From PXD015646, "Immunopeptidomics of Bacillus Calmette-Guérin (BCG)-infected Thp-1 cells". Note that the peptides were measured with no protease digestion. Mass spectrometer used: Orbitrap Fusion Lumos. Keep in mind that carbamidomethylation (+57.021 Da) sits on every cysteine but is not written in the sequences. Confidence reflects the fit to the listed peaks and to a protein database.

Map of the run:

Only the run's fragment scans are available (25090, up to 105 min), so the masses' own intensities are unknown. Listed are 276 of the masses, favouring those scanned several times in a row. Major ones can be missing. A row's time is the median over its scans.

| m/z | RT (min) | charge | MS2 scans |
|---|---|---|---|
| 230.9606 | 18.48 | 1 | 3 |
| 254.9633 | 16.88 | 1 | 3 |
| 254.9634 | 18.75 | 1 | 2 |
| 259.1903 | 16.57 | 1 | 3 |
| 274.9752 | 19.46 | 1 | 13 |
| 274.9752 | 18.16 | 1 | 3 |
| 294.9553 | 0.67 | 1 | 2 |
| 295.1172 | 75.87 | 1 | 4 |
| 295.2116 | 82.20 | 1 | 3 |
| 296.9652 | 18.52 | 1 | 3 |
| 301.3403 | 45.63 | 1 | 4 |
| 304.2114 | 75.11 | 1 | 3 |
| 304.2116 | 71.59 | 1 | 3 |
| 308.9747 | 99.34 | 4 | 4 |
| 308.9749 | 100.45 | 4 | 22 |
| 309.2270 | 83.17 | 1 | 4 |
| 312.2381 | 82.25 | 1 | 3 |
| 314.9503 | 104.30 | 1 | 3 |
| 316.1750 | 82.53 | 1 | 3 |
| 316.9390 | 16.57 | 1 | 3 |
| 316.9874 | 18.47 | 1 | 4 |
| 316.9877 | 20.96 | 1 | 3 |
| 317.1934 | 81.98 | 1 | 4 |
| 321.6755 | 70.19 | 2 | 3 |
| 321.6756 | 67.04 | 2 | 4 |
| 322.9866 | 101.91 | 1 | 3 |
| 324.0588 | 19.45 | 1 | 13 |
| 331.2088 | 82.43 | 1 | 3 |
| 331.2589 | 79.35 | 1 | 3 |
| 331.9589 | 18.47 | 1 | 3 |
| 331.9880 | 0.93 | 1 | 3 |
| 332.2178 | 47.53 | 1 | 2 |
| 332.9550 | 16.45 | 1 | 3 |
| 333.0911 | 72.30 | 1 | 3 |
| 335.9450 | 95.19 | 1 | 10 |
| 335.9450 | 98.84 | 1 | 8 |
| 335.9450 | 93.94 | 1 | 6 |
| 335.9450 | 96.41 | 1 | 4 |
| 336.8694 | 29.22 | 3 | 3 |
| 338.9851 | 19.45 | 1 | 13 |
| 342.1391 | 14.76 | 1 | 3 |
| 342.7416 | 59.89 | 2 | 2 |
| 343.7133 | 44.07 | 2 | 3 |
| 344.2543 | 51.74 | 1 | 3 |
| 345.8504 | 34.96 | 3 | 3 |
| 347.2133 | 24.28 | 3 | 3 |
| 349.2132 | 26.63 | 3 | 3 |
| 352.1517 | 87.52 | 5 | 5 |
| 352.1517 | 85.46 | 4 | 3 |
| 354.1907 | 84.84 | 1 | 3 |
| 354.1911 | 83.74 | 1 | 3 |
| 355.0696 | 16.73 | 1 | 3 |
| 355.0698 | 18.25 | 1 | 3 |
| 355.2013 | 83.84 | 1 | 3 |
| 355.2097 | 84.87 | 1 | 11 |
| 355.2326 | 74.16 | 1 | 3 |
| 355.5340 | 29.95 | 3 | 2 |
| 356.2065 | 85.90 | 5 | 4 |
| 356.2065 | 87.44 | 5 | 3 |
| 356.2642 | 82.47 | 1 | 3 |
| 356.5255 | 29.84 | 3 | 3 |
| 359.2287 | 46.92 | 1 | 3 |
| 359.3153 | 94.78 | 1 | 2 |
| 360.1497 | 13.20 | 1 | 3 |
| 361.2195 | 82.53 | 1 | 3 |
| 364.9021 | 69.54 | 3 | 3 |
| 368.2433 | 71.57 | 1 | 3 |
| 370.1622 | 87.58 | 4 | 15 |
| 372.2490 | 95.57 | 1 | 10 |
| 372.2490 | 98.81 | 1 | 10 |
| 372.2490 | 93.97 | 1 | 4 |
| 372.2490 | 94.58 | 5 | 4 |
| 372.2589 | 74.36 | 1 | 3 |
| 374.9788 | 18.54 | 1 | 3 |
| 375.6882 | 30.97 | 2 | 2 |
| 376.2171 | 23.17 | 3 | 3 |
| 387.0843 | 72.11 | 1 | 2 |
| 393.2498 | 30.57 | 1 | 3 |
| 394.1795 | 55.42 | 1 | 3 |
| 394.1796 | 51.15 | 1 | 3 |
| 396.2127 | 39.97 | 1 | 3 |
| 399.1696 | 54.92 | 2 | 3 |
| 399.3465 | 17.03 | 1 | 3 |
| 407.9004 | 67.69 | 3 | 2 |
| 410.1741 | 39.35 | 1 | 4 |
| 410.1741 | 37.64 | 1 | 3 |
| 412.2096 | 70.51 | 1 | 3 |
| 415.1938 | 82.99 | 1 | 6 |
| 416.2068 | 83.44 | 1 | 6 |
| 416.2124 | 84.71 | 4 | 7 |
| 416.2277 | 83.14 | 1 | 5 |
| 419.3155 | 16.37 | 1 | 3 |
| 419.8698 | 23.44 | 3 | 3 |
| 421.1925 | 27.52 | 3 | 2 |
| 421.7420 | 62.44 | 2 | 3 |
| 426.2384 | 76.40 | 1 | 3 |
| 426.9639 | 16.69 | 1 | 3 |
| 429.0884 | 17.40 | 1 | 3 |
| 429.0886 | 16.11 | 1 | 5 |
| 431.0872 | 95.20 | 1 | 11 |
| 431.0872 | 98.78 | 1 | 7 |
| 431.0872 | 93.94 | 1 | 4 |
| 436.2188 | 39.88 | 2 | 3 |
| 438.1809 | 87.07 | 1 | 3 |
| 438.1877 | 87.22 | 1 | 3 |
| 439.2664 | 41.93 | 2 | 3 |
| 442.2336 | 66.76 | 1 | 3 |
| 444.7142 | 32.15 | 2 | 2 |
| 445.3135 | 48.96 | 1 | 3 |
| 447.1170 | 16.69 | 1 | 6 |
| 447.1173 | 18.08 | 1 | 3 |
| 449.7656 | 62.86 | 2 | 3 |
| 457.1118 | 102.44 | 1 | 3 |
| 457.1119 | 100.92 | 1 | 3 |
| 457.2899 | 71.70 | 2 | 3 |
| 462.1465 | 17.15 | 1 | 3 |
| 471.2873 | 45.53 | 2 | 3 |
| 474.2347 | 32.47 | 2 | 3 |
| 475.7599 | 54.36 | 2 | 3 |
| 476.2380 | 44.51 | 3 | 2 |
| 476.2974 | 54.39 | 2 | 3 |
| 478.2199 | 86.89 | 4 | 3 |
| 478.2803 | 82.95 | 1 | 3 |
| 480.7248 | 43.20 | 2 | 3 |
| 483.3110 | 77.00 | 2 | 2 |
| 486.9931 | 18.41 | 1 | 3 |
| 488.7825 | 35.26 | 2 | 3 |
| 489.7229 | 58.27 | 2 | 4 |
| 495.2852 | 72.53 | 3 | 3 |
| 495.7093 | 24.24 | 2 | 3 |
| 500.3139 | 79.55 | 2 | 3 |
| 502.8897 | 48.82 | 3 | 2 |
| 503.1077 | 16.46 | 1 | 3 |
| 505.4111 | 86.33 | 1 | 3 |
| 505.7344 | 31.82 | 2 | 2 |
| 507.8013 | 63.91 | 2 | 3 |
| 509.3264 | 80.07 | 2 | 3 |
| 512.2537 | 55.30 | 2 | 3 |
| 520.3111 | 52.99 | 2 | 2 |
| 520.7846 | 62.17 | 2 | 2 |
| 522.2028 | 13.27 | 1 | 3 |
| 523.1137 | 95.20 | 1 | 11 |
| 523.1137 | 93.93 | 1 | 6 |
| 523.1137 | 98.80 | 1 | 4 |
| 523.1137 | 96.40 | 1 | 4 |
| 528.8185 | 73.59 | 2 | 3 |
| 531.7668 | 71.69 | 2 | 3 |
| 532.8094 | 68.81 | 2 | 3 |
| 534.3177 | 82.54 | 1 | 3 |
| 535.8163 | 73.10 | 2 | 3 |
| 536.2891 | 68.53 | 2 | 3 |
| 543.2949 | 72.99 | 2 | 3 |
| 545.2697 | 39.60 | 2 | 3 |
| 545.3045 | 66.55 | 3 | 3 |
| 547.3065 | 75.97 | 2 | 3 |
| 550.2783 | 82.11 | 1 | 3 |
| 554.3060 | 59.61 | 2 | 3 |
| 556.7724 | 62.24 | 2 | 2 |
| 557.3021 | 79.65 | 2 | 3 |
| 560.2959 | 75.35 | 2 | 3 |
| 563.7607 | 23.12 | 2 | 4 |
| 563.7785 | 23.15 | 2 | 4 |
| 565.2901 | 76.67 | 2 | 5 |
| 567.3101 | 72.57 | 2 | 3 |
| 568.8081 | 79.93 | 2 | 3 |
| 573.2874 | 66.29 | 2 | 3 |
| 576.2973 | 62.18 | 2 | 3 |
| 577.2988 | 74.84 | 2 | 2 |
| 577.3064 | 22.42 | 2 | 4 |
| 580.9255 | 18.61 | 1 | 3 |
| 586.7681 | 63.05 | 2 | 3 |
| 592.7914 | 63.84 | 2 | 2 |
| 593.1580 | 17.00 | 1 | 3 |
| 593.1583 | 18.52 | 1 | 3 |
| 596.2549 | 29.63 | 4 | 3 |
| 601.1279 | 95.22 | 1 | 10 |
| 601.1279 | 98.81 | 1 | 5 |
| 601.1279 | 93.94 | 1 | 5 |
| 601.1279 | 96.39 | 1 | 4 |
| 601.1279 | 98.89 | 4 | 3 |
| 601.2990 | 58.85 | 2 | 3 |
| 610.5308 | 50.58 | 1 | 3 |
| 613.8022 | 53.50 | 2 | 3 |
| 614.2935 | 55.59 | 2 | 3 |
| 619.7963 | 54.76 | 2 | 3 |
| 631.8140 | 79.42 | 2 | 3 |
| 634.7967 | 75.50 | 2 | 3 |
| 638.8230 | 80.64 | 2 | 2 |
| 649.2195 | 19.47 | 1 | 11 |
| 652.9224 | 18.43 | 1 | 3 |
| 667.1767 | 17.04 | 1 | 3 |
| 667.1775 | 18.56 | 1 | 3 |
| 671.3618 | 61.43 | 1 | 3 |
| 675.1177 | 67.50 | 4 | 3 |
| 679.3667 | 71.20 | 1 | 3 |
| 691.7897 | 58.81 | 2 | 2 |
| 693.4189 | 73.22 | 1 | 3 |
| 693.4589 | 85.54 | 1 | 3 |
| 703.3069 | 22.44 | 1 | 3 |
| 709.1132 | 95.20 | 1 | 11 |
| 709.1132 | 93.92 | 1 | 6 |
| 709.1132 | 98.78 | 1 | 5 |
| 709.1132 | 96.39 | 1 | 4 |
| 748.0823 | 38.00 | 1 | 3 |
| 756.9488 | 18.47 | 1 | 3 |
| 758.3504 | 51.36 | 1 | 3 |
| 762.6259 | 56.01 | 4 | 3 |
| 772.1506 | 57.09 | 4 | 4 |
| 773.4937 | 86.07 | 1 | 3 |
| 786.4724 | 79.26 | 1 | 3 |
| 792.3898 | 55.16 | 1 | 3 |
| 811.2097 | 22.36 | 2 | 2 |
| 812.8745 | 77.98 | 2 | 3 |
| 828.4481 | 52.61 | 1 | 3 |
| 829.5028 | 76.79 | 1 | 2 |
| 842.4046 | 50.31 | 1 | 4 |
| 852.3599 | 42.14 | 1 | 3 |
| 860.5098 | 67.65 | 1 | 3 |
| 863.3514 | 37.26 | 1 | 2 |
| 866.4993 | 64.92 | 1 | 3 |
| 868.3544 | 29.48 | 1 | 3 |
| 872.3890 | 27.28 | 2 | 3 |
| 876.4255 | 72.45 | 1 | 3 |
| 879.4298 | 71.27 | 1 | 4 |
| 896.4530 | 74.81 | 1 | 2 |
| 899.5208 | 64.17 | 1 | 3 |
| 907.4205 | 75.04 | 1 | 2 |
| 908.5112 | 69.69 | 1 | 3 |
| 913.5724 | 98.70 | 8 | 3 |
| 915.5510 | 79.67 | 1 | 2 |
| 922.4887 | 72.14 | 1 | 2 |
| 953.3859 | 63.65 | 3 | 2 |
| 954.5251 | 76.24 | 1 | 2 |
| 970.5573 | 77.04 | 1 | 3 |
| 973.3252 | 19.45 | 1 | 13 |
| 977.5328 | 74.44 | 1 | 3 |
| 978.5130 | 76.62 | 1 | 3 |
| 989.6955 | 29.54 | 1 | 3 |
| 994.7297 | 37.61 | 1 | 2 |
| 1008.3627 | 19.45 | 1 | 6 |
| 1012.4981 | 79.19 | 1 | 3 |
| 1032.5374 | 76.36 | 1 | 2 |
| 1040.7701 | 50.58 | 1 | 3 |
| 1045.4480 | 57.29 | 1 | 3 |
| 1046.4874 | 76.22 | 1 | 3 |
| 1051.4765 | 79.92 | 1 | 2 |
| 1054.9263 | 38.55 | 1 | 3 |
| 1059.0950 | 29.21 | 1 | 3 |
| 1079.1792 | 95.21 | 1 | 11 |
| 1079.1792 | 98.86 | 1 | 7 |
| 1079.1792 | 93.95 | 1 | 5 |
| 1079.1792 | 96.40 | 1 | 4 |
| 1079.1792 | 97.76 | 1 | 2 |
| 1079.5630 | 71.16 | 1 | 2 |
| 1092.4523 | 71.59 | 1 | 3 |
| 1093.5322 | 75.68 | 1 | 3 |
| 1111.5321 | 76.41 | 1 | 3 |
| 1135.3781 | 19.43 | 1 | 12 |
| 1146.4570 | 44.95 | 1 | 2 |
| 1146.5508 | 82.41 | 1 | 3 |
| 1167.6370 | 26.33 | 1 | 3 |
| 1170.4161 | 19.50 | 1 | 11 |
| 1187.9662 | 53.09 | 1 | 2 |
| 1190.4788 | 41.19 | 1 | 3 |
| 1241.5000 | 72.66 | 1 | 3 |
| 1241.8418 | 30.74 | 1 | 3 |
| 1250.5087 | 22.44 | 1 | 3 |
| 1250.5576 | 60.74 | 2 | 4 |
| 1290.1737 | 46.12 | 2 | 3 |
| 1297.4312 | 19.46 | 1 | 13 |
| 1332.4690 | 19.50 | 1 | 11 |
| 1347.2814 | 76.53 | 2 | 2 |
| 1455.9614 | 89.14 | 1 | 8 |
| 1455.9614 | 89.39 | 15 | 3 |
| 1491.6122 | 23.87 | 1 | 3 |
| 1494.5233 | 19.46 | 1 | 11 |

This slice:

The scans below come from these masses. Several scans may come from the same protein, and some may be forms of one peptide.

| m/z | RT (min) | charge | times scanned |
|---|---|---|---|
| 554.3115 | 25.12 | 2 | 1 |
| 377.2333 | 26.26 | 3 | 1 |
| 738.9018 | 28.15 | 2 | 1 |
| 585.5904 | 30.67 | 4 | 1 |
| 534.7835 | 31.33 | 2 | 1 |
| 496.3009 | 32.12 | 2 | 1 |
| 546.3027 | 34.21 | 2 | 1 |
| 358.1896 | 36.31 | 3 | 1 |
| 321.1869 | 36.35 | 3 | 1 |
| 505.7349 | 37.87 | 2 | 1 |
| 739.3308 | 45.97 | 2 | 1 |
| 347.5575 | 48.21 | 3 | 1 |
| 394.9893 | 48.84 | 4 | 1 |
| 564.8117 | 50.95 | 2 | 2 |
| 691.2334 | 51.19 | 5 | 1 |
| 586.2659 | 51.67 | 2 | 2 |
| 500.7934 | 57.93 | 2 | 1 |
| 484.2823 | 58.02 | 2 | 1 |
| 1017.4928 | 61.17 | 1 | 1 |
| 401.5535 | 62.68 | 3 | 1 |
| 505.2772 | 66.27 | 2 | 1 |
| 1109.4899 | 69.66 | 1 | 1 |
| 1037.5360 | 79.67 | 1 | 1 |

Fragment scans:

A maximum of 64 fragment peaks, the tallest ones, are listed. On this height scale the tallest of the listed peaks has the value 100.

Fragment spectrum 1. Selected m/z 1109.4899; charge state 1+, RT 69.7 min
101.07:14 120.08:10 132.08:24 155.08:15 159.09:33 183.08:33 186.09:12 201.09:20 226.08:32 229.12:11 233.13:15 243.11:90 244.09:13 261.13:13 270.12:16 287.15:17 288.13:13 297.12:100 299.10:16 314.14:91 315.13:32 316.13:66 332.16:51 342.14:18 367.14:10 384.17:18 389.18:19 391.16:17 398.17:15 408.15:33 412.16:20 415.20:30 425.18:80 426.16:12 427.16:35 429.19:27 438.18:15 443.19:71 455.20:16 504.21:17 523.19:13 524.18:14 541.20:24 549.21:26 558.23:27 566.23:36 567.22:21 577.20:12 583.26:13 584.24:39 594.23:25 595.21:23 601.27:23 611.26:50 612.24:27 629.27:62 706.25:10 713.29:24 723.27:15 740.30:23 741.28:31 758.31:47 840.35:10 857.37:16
What each peak is: 201.09 is b2 +EA | 315.13 is b3 +N | 443.19 is b4 +Q | 629.27 is b5 +W | 758.31 is b6 +E | 857.37 is b7 +V | 425.18 is b4-H2O | 426.16 is b4-NH3 | 611.26 is b5-H2O | 612.24 is b5-NH3 | 740.30 is b6-H2O | 741.28 is b6-NH3 | 840.35 is b7-NH3 | 601.27 is a5 | 314.14 is internal ANQ | 415.20 is internal WEV | 429.19 is internal NQW | 558.23 is internal NQWE | 101.07 is immonium Q | 159.09 is immonium W
Peptide call: EANQWEVAY, probability 0.99

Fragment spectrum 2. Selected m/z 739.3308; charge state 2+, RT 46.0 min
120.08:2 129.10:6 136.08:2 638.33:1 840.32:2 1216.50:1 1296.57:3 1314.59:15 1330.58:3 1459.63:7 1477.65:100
What each peak is: 638.33 is y5 | 1330.58 is y11 | 840.32 is b7 | 1296.57 is b11 | 1216.50 is y10-NH3 | 1477.65 is parent | 120.08 is immonium F | 136.08 is immonium Y
Peptide call: FPYMEGDRGSRY, probability 0.90

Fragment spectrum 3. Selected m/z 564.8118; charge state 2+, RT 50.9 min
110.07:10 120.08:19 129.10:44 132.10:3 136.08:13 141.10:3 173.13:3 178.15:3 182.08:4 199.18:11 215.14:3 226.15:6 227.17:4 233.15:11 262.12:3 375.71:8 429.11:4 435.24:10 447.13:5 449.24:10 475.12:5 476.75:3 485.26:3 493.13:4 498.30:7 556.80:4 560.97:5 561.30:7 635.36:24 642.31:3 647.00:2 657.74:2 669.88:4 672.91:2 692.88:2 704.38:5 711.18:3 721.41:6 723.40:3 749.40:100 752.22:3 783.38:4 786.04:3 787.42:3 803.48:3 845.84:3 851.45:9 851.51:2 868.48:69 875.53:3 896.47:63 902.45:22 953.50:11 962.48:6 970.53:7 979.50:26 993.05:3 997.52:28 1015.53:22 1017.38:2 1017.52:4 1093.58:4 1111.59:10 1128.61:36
What each peak is: 132.10 is y1 +I | 233.15 is y2 +T | 787.42 is y6 | 902.45 is y7 +D | 1015.53 is y8 +L | 227.17 is b2 +LL | 498.30 is b4 +DR | 635.36 is b5 +H | 749.40 is b6 +N | 896.47 is b7 +F | 997.52 is b8 +T | 215.14 is y2-H2O | 979.50 is b8-H2O | 199.18 is a2 | 721.41 is a6 | 868.48 is a7 | 1128.61 is parent | 262.12 is internal NF | 110.07 is immonium H | 120.08 is immonium F
Peptide call: LLDRHNFTI, probability 0.99

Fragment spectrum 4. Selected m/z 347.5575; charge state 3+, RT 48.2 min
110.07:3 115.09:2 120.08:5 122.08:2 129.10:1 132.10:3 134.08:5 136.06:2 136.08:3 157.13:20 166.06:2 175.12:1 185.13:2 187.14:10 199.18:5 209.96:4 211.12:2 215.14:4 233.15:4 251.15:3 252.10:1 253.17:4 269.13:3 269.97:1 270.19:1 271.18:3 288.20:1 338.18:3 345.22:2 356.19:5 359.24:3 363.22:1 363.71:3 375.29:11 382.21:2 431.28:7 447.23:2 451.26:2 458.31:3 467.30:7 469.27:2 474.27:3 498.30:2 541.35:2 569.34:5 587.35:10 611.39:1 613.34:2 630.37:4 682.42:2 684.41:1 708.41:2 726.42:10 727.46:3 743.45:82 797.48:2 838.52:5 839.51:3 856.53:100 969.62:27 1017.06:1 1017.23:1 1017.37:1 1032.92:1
What each peak is: 132.10 is y1 +L | 288.20 is y2 +R | 359.24 is y3 +A | 458.31 is y4 +V | 587.35 is y5 +E | 743.45 is y6 +R | 856.53 is y7 +L | 969.62 is y8 +L | 185.13 is b2 +AL | 682.42 is b6 | 270.19 is y2-H2O | 271.18 is y2-NH3 | 569.34 is y5-H2O | 726.42 is y6-NH3 | 363.22 is y6-H2O²⁺ | 363.71 is y6-NH3²⁺ | 838.52 is y7-H2O | 839.51 is y7-NH3 | 157.13 is a2 | 498.30 is internal LREV
Peptide call: ALLREVARL, probability 0.99

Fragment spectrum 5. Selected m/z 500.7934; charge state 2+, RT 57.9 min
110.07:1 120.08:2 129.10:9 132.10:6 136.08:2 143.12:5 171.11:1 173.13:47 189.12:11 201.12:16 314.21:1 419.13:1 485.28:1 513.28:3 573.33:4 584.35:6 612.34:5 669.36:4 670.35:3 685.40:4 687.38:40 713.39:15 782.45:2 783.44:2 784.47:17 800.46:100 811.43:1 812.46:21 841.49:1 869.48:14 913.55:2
What each peak is: 132.10 is y1 +L | 189.12 is y2 +G | 573.33 is y5 +RDL | 687.38 is y6 +N | 800.46 is y7 +L | 913.55 is y8 +L | 201.12 is b2 +SL | 314.21 is b3 +L | 584.35 is b5 +NR | 812.46 is b7 +DL | 869.48 is b8 +G | 171.11 is y2-H2O | 669.36 is y6-H2O | 670.35 is y6-NH3 | 782.45 is y7-H2O | 783.44 is y7-NH3 | 173.13 is a2 | 784.47 is a7 | 841.49 is a8
Peptide call: SLLNRDLGL, probability 0.45 / SLNLRDLGL, probability 0.30
The order of two neighbouring residues is in doubt.

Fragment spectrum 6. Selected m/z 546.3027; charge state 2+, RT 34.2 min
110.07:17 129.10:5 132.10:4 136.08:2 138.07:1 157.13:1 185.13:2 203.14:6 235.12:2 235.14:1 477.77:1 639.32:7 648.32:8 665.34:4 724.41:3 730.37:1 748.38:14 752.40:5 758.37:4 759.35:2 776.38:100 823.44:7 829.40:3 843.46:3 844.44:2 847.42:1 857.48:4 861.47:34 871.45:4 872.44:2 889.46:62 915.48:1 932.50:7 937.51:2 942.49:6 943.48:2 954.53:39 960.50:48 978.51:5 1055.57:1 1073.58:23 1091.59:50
What each peak is: 132.10 is y1 +L | 203.14 is y2 +A | 857.48 is y7 | 954.53 is y8 +P | 477.77 is y8²⁺ | 235.12 is b2 +HP | 648.32 is b5 +RQE | 776.38 is b6 +Q | 889.46 is b7 +I | 960.50 is b8 +A | 185.13 is y2-H2O | 937.51 is y8-NH3 | 758.37 is b6-H2O | 759.35 is b6-NH3 | 871.45 is b7-H2O | 872.44 is b7-NH3 | 942.49 is b8-H2O | 943.48 is b8-NH3 | 748.38 is a6 | 861.47 is a7 | 932.50 is a8 | 1091.59 is parent | 639.32 is internal PRQEQ | 752.40 is internal PRQEQI | 110.07 is immonium H
Peptide call: HPRQEQIAL, probability 0.99

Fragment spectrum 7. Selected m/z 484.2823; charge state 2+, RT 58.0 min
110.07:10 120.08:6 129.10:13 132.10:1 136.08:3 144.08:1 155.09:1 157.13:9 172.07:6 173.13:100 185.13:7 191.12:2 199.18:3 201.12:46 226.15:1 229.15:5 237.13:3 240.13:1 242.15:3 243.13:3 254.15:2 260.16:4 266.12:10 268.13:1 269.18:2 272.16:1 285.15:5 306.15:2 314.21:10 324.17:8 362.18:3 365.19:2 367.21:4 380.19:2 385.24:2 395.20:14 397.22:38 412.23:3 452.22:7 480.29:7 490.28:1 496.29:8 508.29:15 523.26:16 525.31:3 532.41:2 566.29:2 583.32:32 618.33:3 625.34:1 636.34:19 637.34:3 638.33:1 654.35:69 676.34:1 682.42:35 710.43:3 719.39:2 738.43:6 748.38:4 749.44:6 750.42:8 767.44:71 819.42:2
What each peak is: 132.10 is y1 +L | 260.16 is y2 +Q | 397.22 is y3 +H | 496.29 is y4 +V | 583.32 is y5 +S | 654.35 is y6 +A | 767.44 is y7 +L | 201.12 is b2 +SL | 314.21 is b3 +L | 385.24 is b4 +A | 242.15 is y2-H2O | 243.13 is y2-NH3 | 380.19 is y3-NH3 | 240.13 is y4-NH3²⁺ | 566.29 is y5-NH3 | 636.34 is y6-H2O | 750.42 is y7-NH3 | 173.13 is a2 | 157.13 is internal LA-CO | 185.13 is internal LA | 237.13 is internal VH | 254.15 is internal LAS-H2O | 266.12 is internal HQ | 272.16 is internal LAS | 306.15 is internal SVH-H2O | 324.17 is internal SVH | 365.19 is internal VHQ | 395.20 is internal ASVH | 452.22 is internal SVHQ | 110.07 is immonium H
Peptide call: SLLASVHQL, probability 0.99

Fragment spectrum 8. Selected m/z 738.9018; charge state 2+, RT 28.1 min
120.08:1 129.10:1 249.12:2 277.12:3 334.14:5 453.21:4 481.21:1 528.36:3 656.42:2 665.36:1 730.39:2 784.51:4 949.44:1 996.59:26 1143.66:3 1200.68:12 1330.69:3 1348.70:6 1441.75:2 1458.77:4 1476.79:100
What each peak is: 528.36 is y4 | 656.42 is y5 +Q | 784.51 is y6 +K | 996.59 is y8 +PD | 1143.66 is y9 +F | 1200.68 is y10 +G | 665.36 is y11²⁺ +E | 277.12 is b2 +FE | 334.14 is b3 +G | 481.21 is b4 +F | 949.44 is b8 | 1330.69 is b11 +PRK | 129.10 is y1-H2O | 249.12 is a2 | 453.21 is a4 | 730.39 is parent-NH3²⁺ | 1476.79 is parent | 120.08 is immonium F
Peptide call: FEGFPDKQPRKK, probability 0.99

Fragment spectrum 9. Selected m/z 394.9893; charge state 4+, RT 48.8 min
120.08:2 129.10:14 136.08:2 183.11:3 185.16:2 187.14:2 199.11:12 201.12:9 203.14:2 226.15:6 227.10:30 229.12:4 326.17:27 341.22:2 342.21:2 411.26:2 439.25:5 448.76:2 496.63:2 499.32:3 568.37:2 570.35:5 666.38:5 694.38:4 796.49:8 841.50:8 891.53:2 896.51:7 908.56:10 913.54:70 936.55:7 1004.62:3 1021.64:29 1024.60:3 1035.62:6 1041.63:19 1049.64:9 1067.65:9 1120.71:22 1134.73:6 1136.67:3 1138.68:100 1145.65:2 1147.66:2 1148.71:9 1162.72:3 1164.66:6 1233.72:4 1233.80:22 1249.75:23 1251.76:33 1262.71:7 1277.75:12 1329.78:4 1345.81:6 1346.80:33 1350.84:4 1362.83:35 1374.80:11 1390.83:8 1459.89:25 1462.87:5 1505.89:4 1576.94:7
What each peak is: 203.14 is y2 +LA | 913.54 is y8 | 1041.63 is y9 +K | 1138.68 is y10 +P | 1251.76 is y11 +L | 1350.84 is y12 +V | 227.10 is b2 +PE | 326.17 is b3 +V | 439.25 is b4 +L | 1374.80 is b12 | 496.63 is b13³⁺ +L | 896.51 is y8-NH3 | 448.76 is y8-NH3²⁺ | 1024.60 is y9-NH3 | 199.11 is a2 | 411.26 is a4 | 1346.80 is a12 | 1576.94 is parent | 201.12 is internal EV-CO | 226.15 is internal PK | 229.12 is internal EV
Peptide call: PEVLPKPRMRGLLA, probability 0.99

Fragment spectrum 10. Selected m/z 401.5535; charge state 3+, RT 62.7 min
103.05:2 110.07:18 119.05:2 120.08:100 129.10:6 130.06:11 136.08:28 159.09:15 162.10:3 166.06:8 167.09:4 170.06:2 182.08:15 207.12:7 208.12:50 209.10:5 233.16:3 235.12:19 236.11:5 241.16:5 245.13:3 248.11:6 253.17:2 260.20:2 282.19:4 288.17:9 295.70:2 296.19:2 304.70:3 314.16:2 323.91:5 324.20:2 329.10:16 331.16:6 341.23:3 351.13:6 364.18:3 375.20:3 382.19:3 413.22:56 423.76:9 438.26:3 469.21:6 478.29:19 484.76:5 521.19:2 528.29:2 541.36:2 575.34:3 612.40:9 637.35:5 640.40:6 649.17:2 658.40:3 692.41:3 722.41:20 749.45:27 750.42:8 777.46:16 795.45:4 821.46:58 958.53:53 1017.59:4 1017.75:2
What each peak is: 182.08 is y1 +Y | 637.35 is y4 +RIW | 750.42 is y5 +I | 821.46 is y6 +A | 958.53 is y7 +H | 528.29 is y8²⁺ +P | 245.13 is b2 +FP | 382.19 is b3 +H | 722.41 is b6 +AIR | 364.18 is b3-H2O | 207.12 is internal PH-CO | 209.10 is internal HA | 235.12 is internal PH | 341.23 is internal AIR | 478.29 is internal HAIR | 575.34 is internal PHAIR | 110.07 is immonium H | 120.08 is immonium F | 136.08 is immonium Y | 159.09 is immonium W
Peptide call: FPHAIRIWY, probability 0.99

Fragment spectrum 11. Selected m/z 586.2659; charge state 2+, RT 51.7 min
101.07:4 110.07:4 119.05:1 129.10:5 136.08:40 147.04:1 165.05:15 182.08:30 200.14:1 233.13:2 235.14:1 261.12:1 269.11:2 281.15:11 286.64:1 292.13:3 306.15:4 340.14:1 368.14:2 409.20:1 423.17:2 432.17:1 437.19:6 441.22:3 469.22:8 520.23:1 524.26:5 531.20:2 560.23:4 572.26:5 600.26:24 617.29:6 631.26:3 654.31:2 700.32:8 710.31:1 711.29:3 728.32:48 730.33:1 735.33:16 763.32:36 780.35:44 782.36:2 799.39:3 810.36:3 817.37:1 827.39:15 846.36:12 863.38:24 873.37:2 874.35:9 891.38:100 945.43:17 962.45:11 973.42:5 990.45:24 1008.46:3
What each peak is: 182.08 is y1 +Y | 281.15 is y2 +V | 409.20 is y3 +Q | 1008.46 is y8 | 261.12 is b2 +YP | 469.22 is b4 +AH | 600.26 is b5 +M | 763.32 is b6 +Y | 891.38 is b7 +Q | 990.45 is b8 +V | 873.37 is b7-H2O | 874.35 is b7-NH3 | 973.42 is b8-NH3 | 233.13 is a2 | 441.22 is a4 | 572.26 is a5 | 735.33 is a6 | 863.38 is a7 | 962.45 is a8 | 269.11 is internal HM | 292.13 is internal YQ | 306.15 is internal PAH | 340.14 is internal AHM | 423.17 is internal MYQ | 432.17 is internal HMY | 437.19 is internal PAHM | 560.23 is internal HMYQ | 728.32 is internal PAHMYQ | 101.07 is immonium Q | 110.07 is immonium H | 136.08 is immonium Y
Peptide call: YPAHMYQVY, probability 0.99

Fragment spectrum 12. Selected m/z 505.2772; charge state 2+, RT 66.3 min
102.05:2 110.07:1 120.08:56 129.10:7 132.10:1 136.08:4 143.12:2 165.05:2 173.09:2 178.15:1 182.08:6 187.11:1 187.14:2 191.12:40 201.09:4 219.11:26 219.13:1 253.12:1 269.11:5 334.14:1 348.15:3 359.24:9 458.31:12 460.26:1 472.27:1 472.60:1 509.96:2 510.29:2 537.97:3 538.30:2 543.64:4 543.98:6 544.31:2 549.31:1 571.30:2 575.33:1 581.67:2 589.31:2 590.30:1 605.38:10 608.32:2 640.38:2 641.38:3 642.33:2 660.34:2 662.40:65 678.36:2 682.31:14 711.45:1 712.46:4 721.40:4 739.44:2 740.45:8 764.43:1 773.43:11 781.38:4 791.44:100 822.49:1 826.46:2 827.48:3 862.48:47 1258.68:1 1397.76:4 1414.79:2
What each peak is: 132.10 is y1 +L | 359.24 is y3 +RA | 458.31 is y4 +V | 605.38 is y5 +F | 662.40 is y6 +G | 791.44 is y7 +E | 862.48 is y8 +A | 219.11 is b2 +FA | 348.15 is b3 +E | 773.43 is y7-H2O | 191.12 is a2 | 173.09 is internal AE-CO | 201.09 is internal AE | 334.14 is internal EGF | 460.26 is internal GFVR | 102.05 is immonium E | 120.08 is immonium F
Peptide call: FAEGFVRAL, probability 0.99

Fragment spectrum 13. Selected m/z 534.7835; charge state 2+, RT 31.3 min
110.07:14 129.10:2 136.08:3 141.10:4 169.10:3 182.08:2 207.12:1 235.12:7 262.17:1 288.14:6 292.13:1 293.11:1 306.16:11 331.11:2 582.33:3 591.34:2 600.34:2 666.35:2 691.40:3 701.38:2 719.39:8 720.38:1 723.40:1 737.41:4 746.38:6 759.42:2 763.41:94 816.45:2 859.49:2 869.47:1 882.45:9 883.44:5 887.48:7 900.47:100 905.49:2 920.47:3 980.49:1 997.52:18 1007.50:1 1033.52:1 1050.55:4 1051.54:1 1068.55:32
What each peak is: 182.08 is y1 +Y | 666.35 is y5 | 763.41 is y6 +P | 900.47 is y7 +H | 997.52 is y8 +P | 169.10 is b2 +AP | 306.16 is b3 +H | 759.42 is b7 | 887.48 is b8 +Q | 292.13 is y2-H2O | 293.11 is y2-NH3 | 746.38 is y6-NH3 | 882.45 is y7-H2O | 883.44 is y7-NH3 | 980.49 is y8-NH3 | 288.14 is b3-H2O | 869.47 is b8-H2O | 141.10 is a2 | 859.49 is a8 | 1068.55 is parent | 207.12 is internal PH-CO | 235.12 is internal PH | 582.33 is internal PRLSQ | 110.07 is immonium H | 136.08 is immonium Y
Peptide call: APHPRLSQY, probability 0.99

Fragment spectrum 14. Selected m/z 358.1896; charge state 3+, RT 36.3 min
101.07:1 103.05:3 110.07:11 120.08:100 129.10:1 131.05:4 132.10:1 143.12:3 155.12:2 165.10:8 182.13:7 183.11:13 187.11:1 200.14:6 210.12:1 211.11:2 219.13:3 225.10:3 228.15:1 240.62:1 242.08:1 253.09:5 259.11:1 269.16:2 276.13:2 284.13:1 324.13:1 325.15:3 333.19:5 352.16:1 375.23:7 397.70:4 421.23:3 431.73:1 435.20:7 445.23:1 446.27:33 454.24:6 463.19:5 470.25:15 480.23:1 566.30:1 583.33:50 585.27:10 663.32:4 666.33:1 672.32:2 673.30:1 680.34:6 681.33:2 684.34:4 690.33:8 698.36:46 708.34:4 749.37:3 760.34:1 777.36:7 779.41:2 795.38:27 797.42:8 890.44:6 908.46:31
What each peak is: 132.10 is y1 +L | 219.13 is y2 +S | 375.23 is y3 +R | 446.27 is y4 +A | 583.33 is y5 +H | 698.36 is y6 +D | 797.42 is y7 +V | 276.13 is b2 +FQ | 566.30 is y5-NH3 | 680.34 is y6-H2O | 681.33 is y6-NH3 | 779.41 is y7-H2O | 908.46 is y8-NH3 | 454.24 is y8-H2O²⁺ | 259.11 is b2-NH3 | 225.10 is internal DH-CO | 228.15 is internal AR | 253.09 is internal DH | 324.13 is internal DHA | 352.16 is internal VDH | 480.23 is internal DHAR | 101.07 is immonium Q | 110.07 is immonium H | 120.08 is immonium F
Peptide call: FQVDHARSL, probability 0.99

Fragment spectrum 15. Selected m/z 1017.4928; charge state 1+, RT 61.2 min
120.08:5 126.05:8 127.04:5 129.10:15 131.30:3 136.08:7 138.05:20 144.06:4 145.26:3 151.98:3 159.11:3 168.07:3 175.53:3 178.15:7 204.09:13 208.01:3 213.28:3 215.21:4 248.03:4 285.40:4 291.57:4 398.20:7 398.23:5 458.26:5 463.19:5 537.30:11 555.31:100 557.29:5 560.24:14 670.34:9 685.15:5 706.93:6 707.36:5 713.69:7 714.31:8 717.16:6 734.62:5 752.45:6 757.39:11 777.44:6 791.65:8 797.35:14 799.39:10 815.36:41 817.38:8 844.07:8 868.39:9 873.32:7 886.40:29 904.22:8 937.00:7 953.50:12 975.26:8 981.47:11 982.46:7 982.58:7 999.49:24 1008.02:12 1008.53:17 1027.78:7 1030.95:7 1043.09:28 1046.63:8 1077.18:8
What each peak is: 458.26 is y5 | 555.31 is y6 +P | 670.34 is y7 +D | 817.38 is y8 +M[Oxidation] | 463.19 is b4 | 560.24 is b5 +P | 714.31 is b7 +PG | 815.36 is b8 +T | 886.40 is b9 +A | 537.30 is y6-H2O | 797.35 is b8-H2O | 868.39 is b9-H2O | 953.50 is parent-CH4SO
Peptide call: SLM[Oxidation]DPPGTAL, probability 0.99

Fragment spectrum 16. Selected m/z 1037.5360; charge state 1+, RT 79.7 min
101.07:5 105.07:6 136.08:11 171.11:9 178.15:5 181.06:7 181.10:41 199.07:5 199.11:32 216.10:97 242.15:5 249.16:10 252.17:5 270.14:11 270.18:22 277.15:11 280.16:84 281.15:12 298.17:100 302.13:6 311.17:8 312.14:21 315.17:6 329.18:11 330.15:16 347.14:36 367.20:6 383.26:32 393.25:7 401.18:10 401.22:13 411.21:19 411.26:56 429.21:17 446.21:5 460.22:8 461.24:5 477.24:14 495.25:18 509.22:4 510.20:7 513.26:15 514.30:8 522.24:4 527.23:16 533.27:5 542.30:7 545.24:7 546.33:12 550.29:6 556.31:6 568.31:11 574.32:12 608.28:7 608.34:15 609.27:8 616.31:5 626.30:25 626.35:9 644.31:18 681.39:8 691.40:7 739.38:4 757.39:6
What each peak is: 281.15 is y2 +YV | 691.40 is y6 | 216.10 is b2 +SQ | 347.14 is b3 +M | 545.24 is b5 +PT | 644.31 is b6 +V | 757.39 is b7 +I | 527.23 is b5-H2O | 626.30 is b6-H2O | 739.38 is b7-H2O | 616.31 is a6 | 280.16 is internal PTV-H2O | 298.17 is internal PTV | 312.14 is internal MPT-H2O | 330.15 is internal MPT | 411.26 is internal PTVI | 429.21 is internal MPTV | 574.32 is internal PTVIY | 101.07 is immonium Q | 136.08 is immonium Y
Peptide call: SQMPTVIYV, probability 0.95

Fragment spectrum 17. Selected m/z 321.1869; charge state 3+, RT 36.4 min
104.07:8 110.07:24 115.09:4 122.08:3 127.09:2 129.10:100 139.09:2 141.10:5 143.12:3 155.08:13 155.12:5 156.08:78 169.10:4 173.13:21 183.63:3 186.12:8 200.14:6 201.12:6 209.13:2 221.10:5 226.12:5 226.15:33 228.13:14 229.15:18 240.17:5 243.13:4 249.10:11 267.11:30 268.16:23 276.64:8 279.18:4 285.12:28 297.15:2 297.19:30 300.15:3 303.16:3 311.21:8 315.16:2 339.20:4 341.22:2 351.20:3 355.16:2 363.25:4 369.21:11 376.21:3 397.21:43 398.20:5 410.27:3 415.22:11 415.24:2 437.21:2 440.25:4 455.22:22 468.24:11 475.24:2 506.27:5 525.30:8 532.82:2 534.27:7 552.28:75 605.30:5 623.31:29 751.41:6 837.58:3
What each peak is: 156.08 is y1 +H | 285.12 is y2 +E | 398.20 is y3 +L | 455.22 is y4 +G | 552.28 is y5 +P | 276.64 is y5²⁺ | 623.31 is y6 +A | 751.41 is y7 +K | 376.21 is y7²⁺ | 410.27 is b4 | 267.11 is y2-H2O | 437.21 is y4-H2O | 534.27 is y5-H2O | 605.30 is y6-H2O | 127.09 is internal PG-CO | 141.10 is internal AP-CO | 155.08 is internal PG | 169.10 is internal AP | 200.14 is internal KA | 226.12 is internal APG | 226.15 is internal PK | 243.13 is internal LE | 268.16 is internal PGL | 297.19 is internal PKA | 300.15 is internal GLE | 339.20 is internal APGL | 397.21 is internal PGLE | 110.07 is immonium H
Peptide call: LPKAPGLEH, probability 0.99

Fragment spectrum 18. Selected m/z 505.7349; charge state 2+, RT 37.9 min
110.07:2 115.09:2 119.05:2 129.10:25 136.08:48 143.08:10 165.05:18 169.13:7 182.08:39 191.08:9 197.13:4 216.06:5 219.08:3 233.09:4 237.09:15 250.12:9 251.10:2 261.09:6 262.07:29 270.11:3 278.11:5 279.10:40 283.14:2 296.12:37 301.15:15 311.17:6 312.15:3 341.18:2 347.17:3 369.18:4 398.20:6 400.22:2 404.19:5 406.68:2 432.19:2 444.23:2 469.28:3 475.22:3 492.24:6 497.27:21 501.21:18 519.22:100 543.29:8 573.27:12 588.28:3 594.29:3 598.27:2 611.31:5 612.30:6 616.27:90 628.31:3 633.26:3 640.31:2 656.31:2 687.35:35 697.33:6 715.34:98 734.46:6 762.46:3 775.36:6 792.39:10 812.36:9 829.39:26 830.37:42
What each peak is: 182.08 is y1 +Y | 296.12 is y2 +N | 492.24 is y4 +PV | 792.39 is y7 +KGD | 219.08 is b2 +SM | 347.17 is b3 +K | 404.19 is b4 +G | 519.22 is b5 +D | 616.27 is b6 +P | 715.34 is b7 +V | 829.39 is b8 +N | 278.11 is y2-H2O | 279.10 is y2-NH3 | 475.22 is y4-NH3 | 775.36 is y7-NH3 | 501.21 is b5-H2O | 598.27 is b6-H2O | 697.33 is b7-H2O | 812.36 is b8-NH3 | 406.68 is b8-NH3²⁺ | 191.08 is a2 | 588.28 is a6 | 687.35 is a7 | 169.13 is internal PV-CO | 197.13 is internal PV | 270.11 is internal GDP | 301.15 is internal KGD | 311.17 is internal PVN | 312.15 is internal DPV | 369.18 is internal GDPV | 398.20 is internal KGDP | 432.19 is internal MKGD | 136.08 is immonium Y
Peptide call: SMKGDPVNY, probability 0.99

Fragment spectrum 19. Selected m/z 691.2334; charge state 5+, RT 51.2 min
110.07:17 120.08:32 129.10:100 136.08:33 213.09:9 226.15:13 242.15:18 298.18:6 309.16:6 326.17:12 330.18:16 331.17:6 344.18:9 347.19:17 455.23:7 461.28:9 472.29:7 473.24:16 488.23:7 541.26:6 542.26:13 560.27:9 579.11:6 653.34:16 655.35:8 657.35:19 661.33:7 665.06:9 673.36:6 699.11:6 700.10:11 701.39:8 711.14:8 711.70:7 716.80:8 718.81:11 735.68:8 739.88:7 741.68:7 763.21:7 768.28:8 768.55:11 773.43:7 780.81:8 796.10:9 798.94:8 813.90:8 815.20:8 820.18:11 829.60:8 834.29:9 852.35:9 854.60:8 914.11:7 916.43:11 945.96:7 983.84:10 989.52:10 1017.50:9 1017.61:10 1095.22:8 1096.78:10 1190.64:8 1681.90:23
What each peak is: nothing assigned
Peptide call: unidentified

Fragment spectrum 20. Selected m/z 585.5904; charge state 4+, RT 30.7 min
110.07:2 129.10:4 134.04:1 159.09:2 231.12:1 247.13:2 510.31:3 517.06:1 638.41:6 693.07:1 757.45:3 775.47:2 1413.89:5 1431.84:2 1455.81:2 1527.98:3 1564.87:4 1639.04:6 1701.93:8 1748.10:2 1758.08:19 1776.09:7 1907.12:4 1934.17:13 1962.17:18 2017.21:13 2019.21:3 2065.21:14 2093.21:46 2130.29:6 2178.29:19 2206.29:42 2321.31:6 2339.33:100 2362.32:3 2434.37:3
What each peak is: 134.04 is y1 +D | 247.13 is y2 +L | 1564.87 is y13 | 1701.93 is y14 +H | 510.31 is b5 | 638.41 is b6 +K | 775.47 is b7 +H | 1413.89 is b13 | 1639.04 is b15 +PK | 1776.09 is b16 +H | 1962.17 is b17 +W | 2093.21 is b18 +M | 2206.29 is b19 +L | 757.45 is b7-H2O | 1758.08 is b16-H2O | 1748.10 is a16 | 1934.17 is a17 | 2065.21 is a18 | 2178.29 is a19 | 2339.33 is parent | 110.07 is immonium H | 159.09 is immonium W
Peptide call: ARGPKKHLKRVAAPKHWMLD, probability 0.90

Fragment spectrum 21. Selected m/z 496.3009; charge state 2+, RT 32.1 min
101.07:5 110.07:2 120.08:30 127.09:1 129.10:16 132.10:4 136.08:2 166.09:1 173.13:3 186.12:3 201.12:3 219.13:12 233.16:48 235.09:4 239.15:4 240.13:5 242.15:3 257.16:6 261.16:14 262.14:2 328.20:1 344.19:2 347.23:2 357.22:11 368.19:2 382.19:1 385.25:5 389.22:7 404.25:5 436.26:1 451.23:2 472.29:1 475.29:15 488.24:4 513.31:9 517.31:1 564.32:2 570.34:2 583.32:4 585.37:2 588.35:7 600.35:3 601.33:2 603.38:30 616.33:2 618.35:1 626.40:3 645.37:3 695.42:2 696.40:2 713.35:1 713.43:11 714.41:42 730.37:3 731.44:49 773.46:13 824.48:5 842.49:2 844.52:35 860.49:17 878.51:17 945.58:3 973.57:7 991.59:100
What each peak is: 132.10 is y1 +L | 219.13 is y2 +S | 347.23 is y3 +K | 404.25 is y4 +G | 475.29 is y5 +A | 603.38 is y6 +K | 731.44 is y7 +Q | 844.52 is y8 +L | 261.16 is b2 +FL | 389.22 is b3 +Q | 517.31 is b4 +K | 588.35 is b5 +A | 645.37 is b6 +G | 773.46 is b7 +K | 860.49 is b8 +S | 201.12 is y2-H2O | 585.37 is y6-H2O | 713.43 is y7-H2O | 714.41 is y7-NH3 | 357.22 is y7-H2O²⁺ | 570.34 is b5-H2O | 842.49 is b8-H2O | 233.16 is a2 | 991.59 is parent | 186.12 is internal GK | 242.15 is internal LQ | 257.16 is internal QK | 328.20 is internal QKA | 344.19 is internal AGKS | 385.25 is internal KAGK | 101.07 is immonium Q | 120.08 is immonium F
Peptide call: FLQKAGKSL, probability 0.99

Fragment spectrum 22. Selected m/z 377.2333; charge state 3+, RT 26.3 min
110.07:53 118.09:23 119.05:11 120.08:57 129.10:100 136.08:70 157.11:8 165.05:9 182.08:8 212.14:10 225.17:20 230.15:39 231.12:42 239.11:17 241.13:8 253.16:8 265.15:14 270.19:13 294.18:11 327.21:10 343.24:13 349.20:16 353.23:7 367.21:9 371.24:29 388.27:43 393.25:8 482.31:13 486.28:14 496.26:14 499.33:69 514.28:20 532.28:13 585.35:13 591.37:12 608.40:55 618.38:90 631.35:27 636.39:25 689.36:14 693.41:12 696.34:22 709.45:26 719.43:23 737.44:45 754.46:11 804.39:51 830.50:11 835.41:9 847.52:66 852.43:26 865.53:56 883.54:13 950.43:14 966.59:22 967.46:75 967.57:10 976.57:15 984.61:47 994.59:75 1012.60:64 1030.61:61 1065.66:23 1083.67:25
What each peak is: 118.09 is y1 +V | 265.15 is y2 +F | 393.25 is y3 +K | 631.35 is y5 +HT | 270.19 is b2 +RL | 371.24 is b3 +T | 499.33 is b4 +K | 636.39 is b5 +H | 737.44 is b6 +T | 865.53 is b7 +K | 1012.60 is b8 +F | 253.16 is b2-NH3 | 353.23 is b3-H2O | 482.31 is b4-NH3 | 618.38 is b5-H2O | 719.43 is b6-H2O | 847.52 is b7-H2O | 994.59 is b8-H2O | 343.24 is a3 | 608.40 is a5 | 709.45 is a6 | 984.61 is a8 | 212.14 is internal TK-H2O | 230.15 is internal TK | 239.11 is internal HT | 349.20 is internal TKH-H2O | 367.21 is internal TKH | 514.28 is internal HTKF | 110.07 is immonium H | 120.08 is immonium F
Peptide call: RLTKHTKFV, probability 0.99

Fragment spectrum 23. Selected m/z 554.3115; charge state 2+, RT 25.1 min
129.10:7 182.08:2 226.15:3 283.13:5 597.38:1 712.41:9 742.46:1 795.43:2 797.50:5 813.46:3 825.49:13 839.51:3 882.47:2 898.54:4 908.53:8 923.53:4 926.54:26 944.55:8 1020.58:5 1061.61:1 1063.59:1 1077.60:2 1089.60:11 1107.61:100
What each peak is: nothing assigned
Peptide call: no confident match

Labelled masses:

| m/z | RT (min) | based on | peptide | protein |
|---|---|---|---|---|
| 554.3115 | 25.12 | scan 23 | unlabelled | - |
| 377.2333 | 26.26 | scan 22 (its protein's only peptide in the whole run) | RLTKHTKFV | RPL36 (rests on one peptide) |
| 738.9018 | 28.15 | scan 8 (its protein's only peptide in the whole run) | FEGFPDKQPRKK | S100A4 (rests on one peptide) |
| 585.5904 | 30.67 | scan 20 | ARGPKKHLKRVAAPKHWMLD | RPS4X (or a close relative) |
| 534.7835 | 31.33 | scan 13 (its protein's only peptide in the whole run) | APHPRLSQY | SNUPN (rests on one peptide) |
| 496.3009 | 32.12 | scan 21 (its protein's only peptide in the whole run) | FLQKAGKSL | ALAS1 (rests on one peptide) |
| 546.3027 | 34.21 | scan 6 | HPRQEQIAL | ERAP1 |
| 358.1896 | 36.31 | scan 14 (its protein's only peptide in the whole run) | FQVDHARSL | TMEM150A (rests on one peptide) |
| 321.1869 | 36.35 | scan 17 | LPKAPGLEH | BHLHE40 |
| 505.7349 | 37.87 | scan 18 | SMKGDPVNY | FNDC3B |
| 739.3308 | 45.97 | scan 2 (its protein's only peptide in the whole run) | FPYMEGDRGSRY | NSD2 (rests on one peptide) |
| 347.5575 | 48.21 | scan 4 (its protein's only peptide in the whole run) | ALLREVARL | PSMD5 (rests on one peptide) |
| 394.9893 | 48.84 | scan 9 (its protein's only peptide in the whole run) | PEVLPKPRMRGLLA | COX6C (rests on one peptide) |
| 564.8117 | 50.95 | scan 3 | LLDRHNFTI | CAB39 |
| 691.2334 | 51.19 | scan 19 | unlabelled | - |
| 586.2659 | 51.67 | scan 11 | YPAHMYQVY | BHLHE40 |
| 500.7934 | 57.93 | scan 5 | SLLNRDLGL (only a guess) | - |
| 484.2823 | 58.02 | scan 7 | SLLASVHQL | ITGAX |
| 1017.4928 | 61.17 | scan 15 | SLM[Oxidation]DPPGTAL | MED24 |
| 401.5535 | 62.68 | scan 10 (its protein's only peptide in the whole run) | FPHAIRIWY | AOPEP (rests on one peptide) |
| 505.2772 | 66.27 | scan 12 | FAEGFVRAL | JUN |
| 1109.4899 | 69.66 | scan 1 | EANQWEVAY | FNDC3B |
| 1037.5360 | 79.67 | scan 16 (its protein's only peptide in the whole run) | SQMPTVIYV | LRIF1 (rests on one peptide) |

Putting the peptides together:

- Scans 1 and 18: 2 peptides of Fibronectin type III domain-containing protein 3B (FNDC3B, Q53EP0, Homo sapiens). These scans cover residues 617-625 and 1079-1087 of its 1204 residues.
- Scans 11 and 17: 2 peptides of Class E basic helix-loop-helix protein 40 (BHLHE40, O14503, Homo sapiens). These scans cover residues 14-22 and 29-37 of its 412 residues.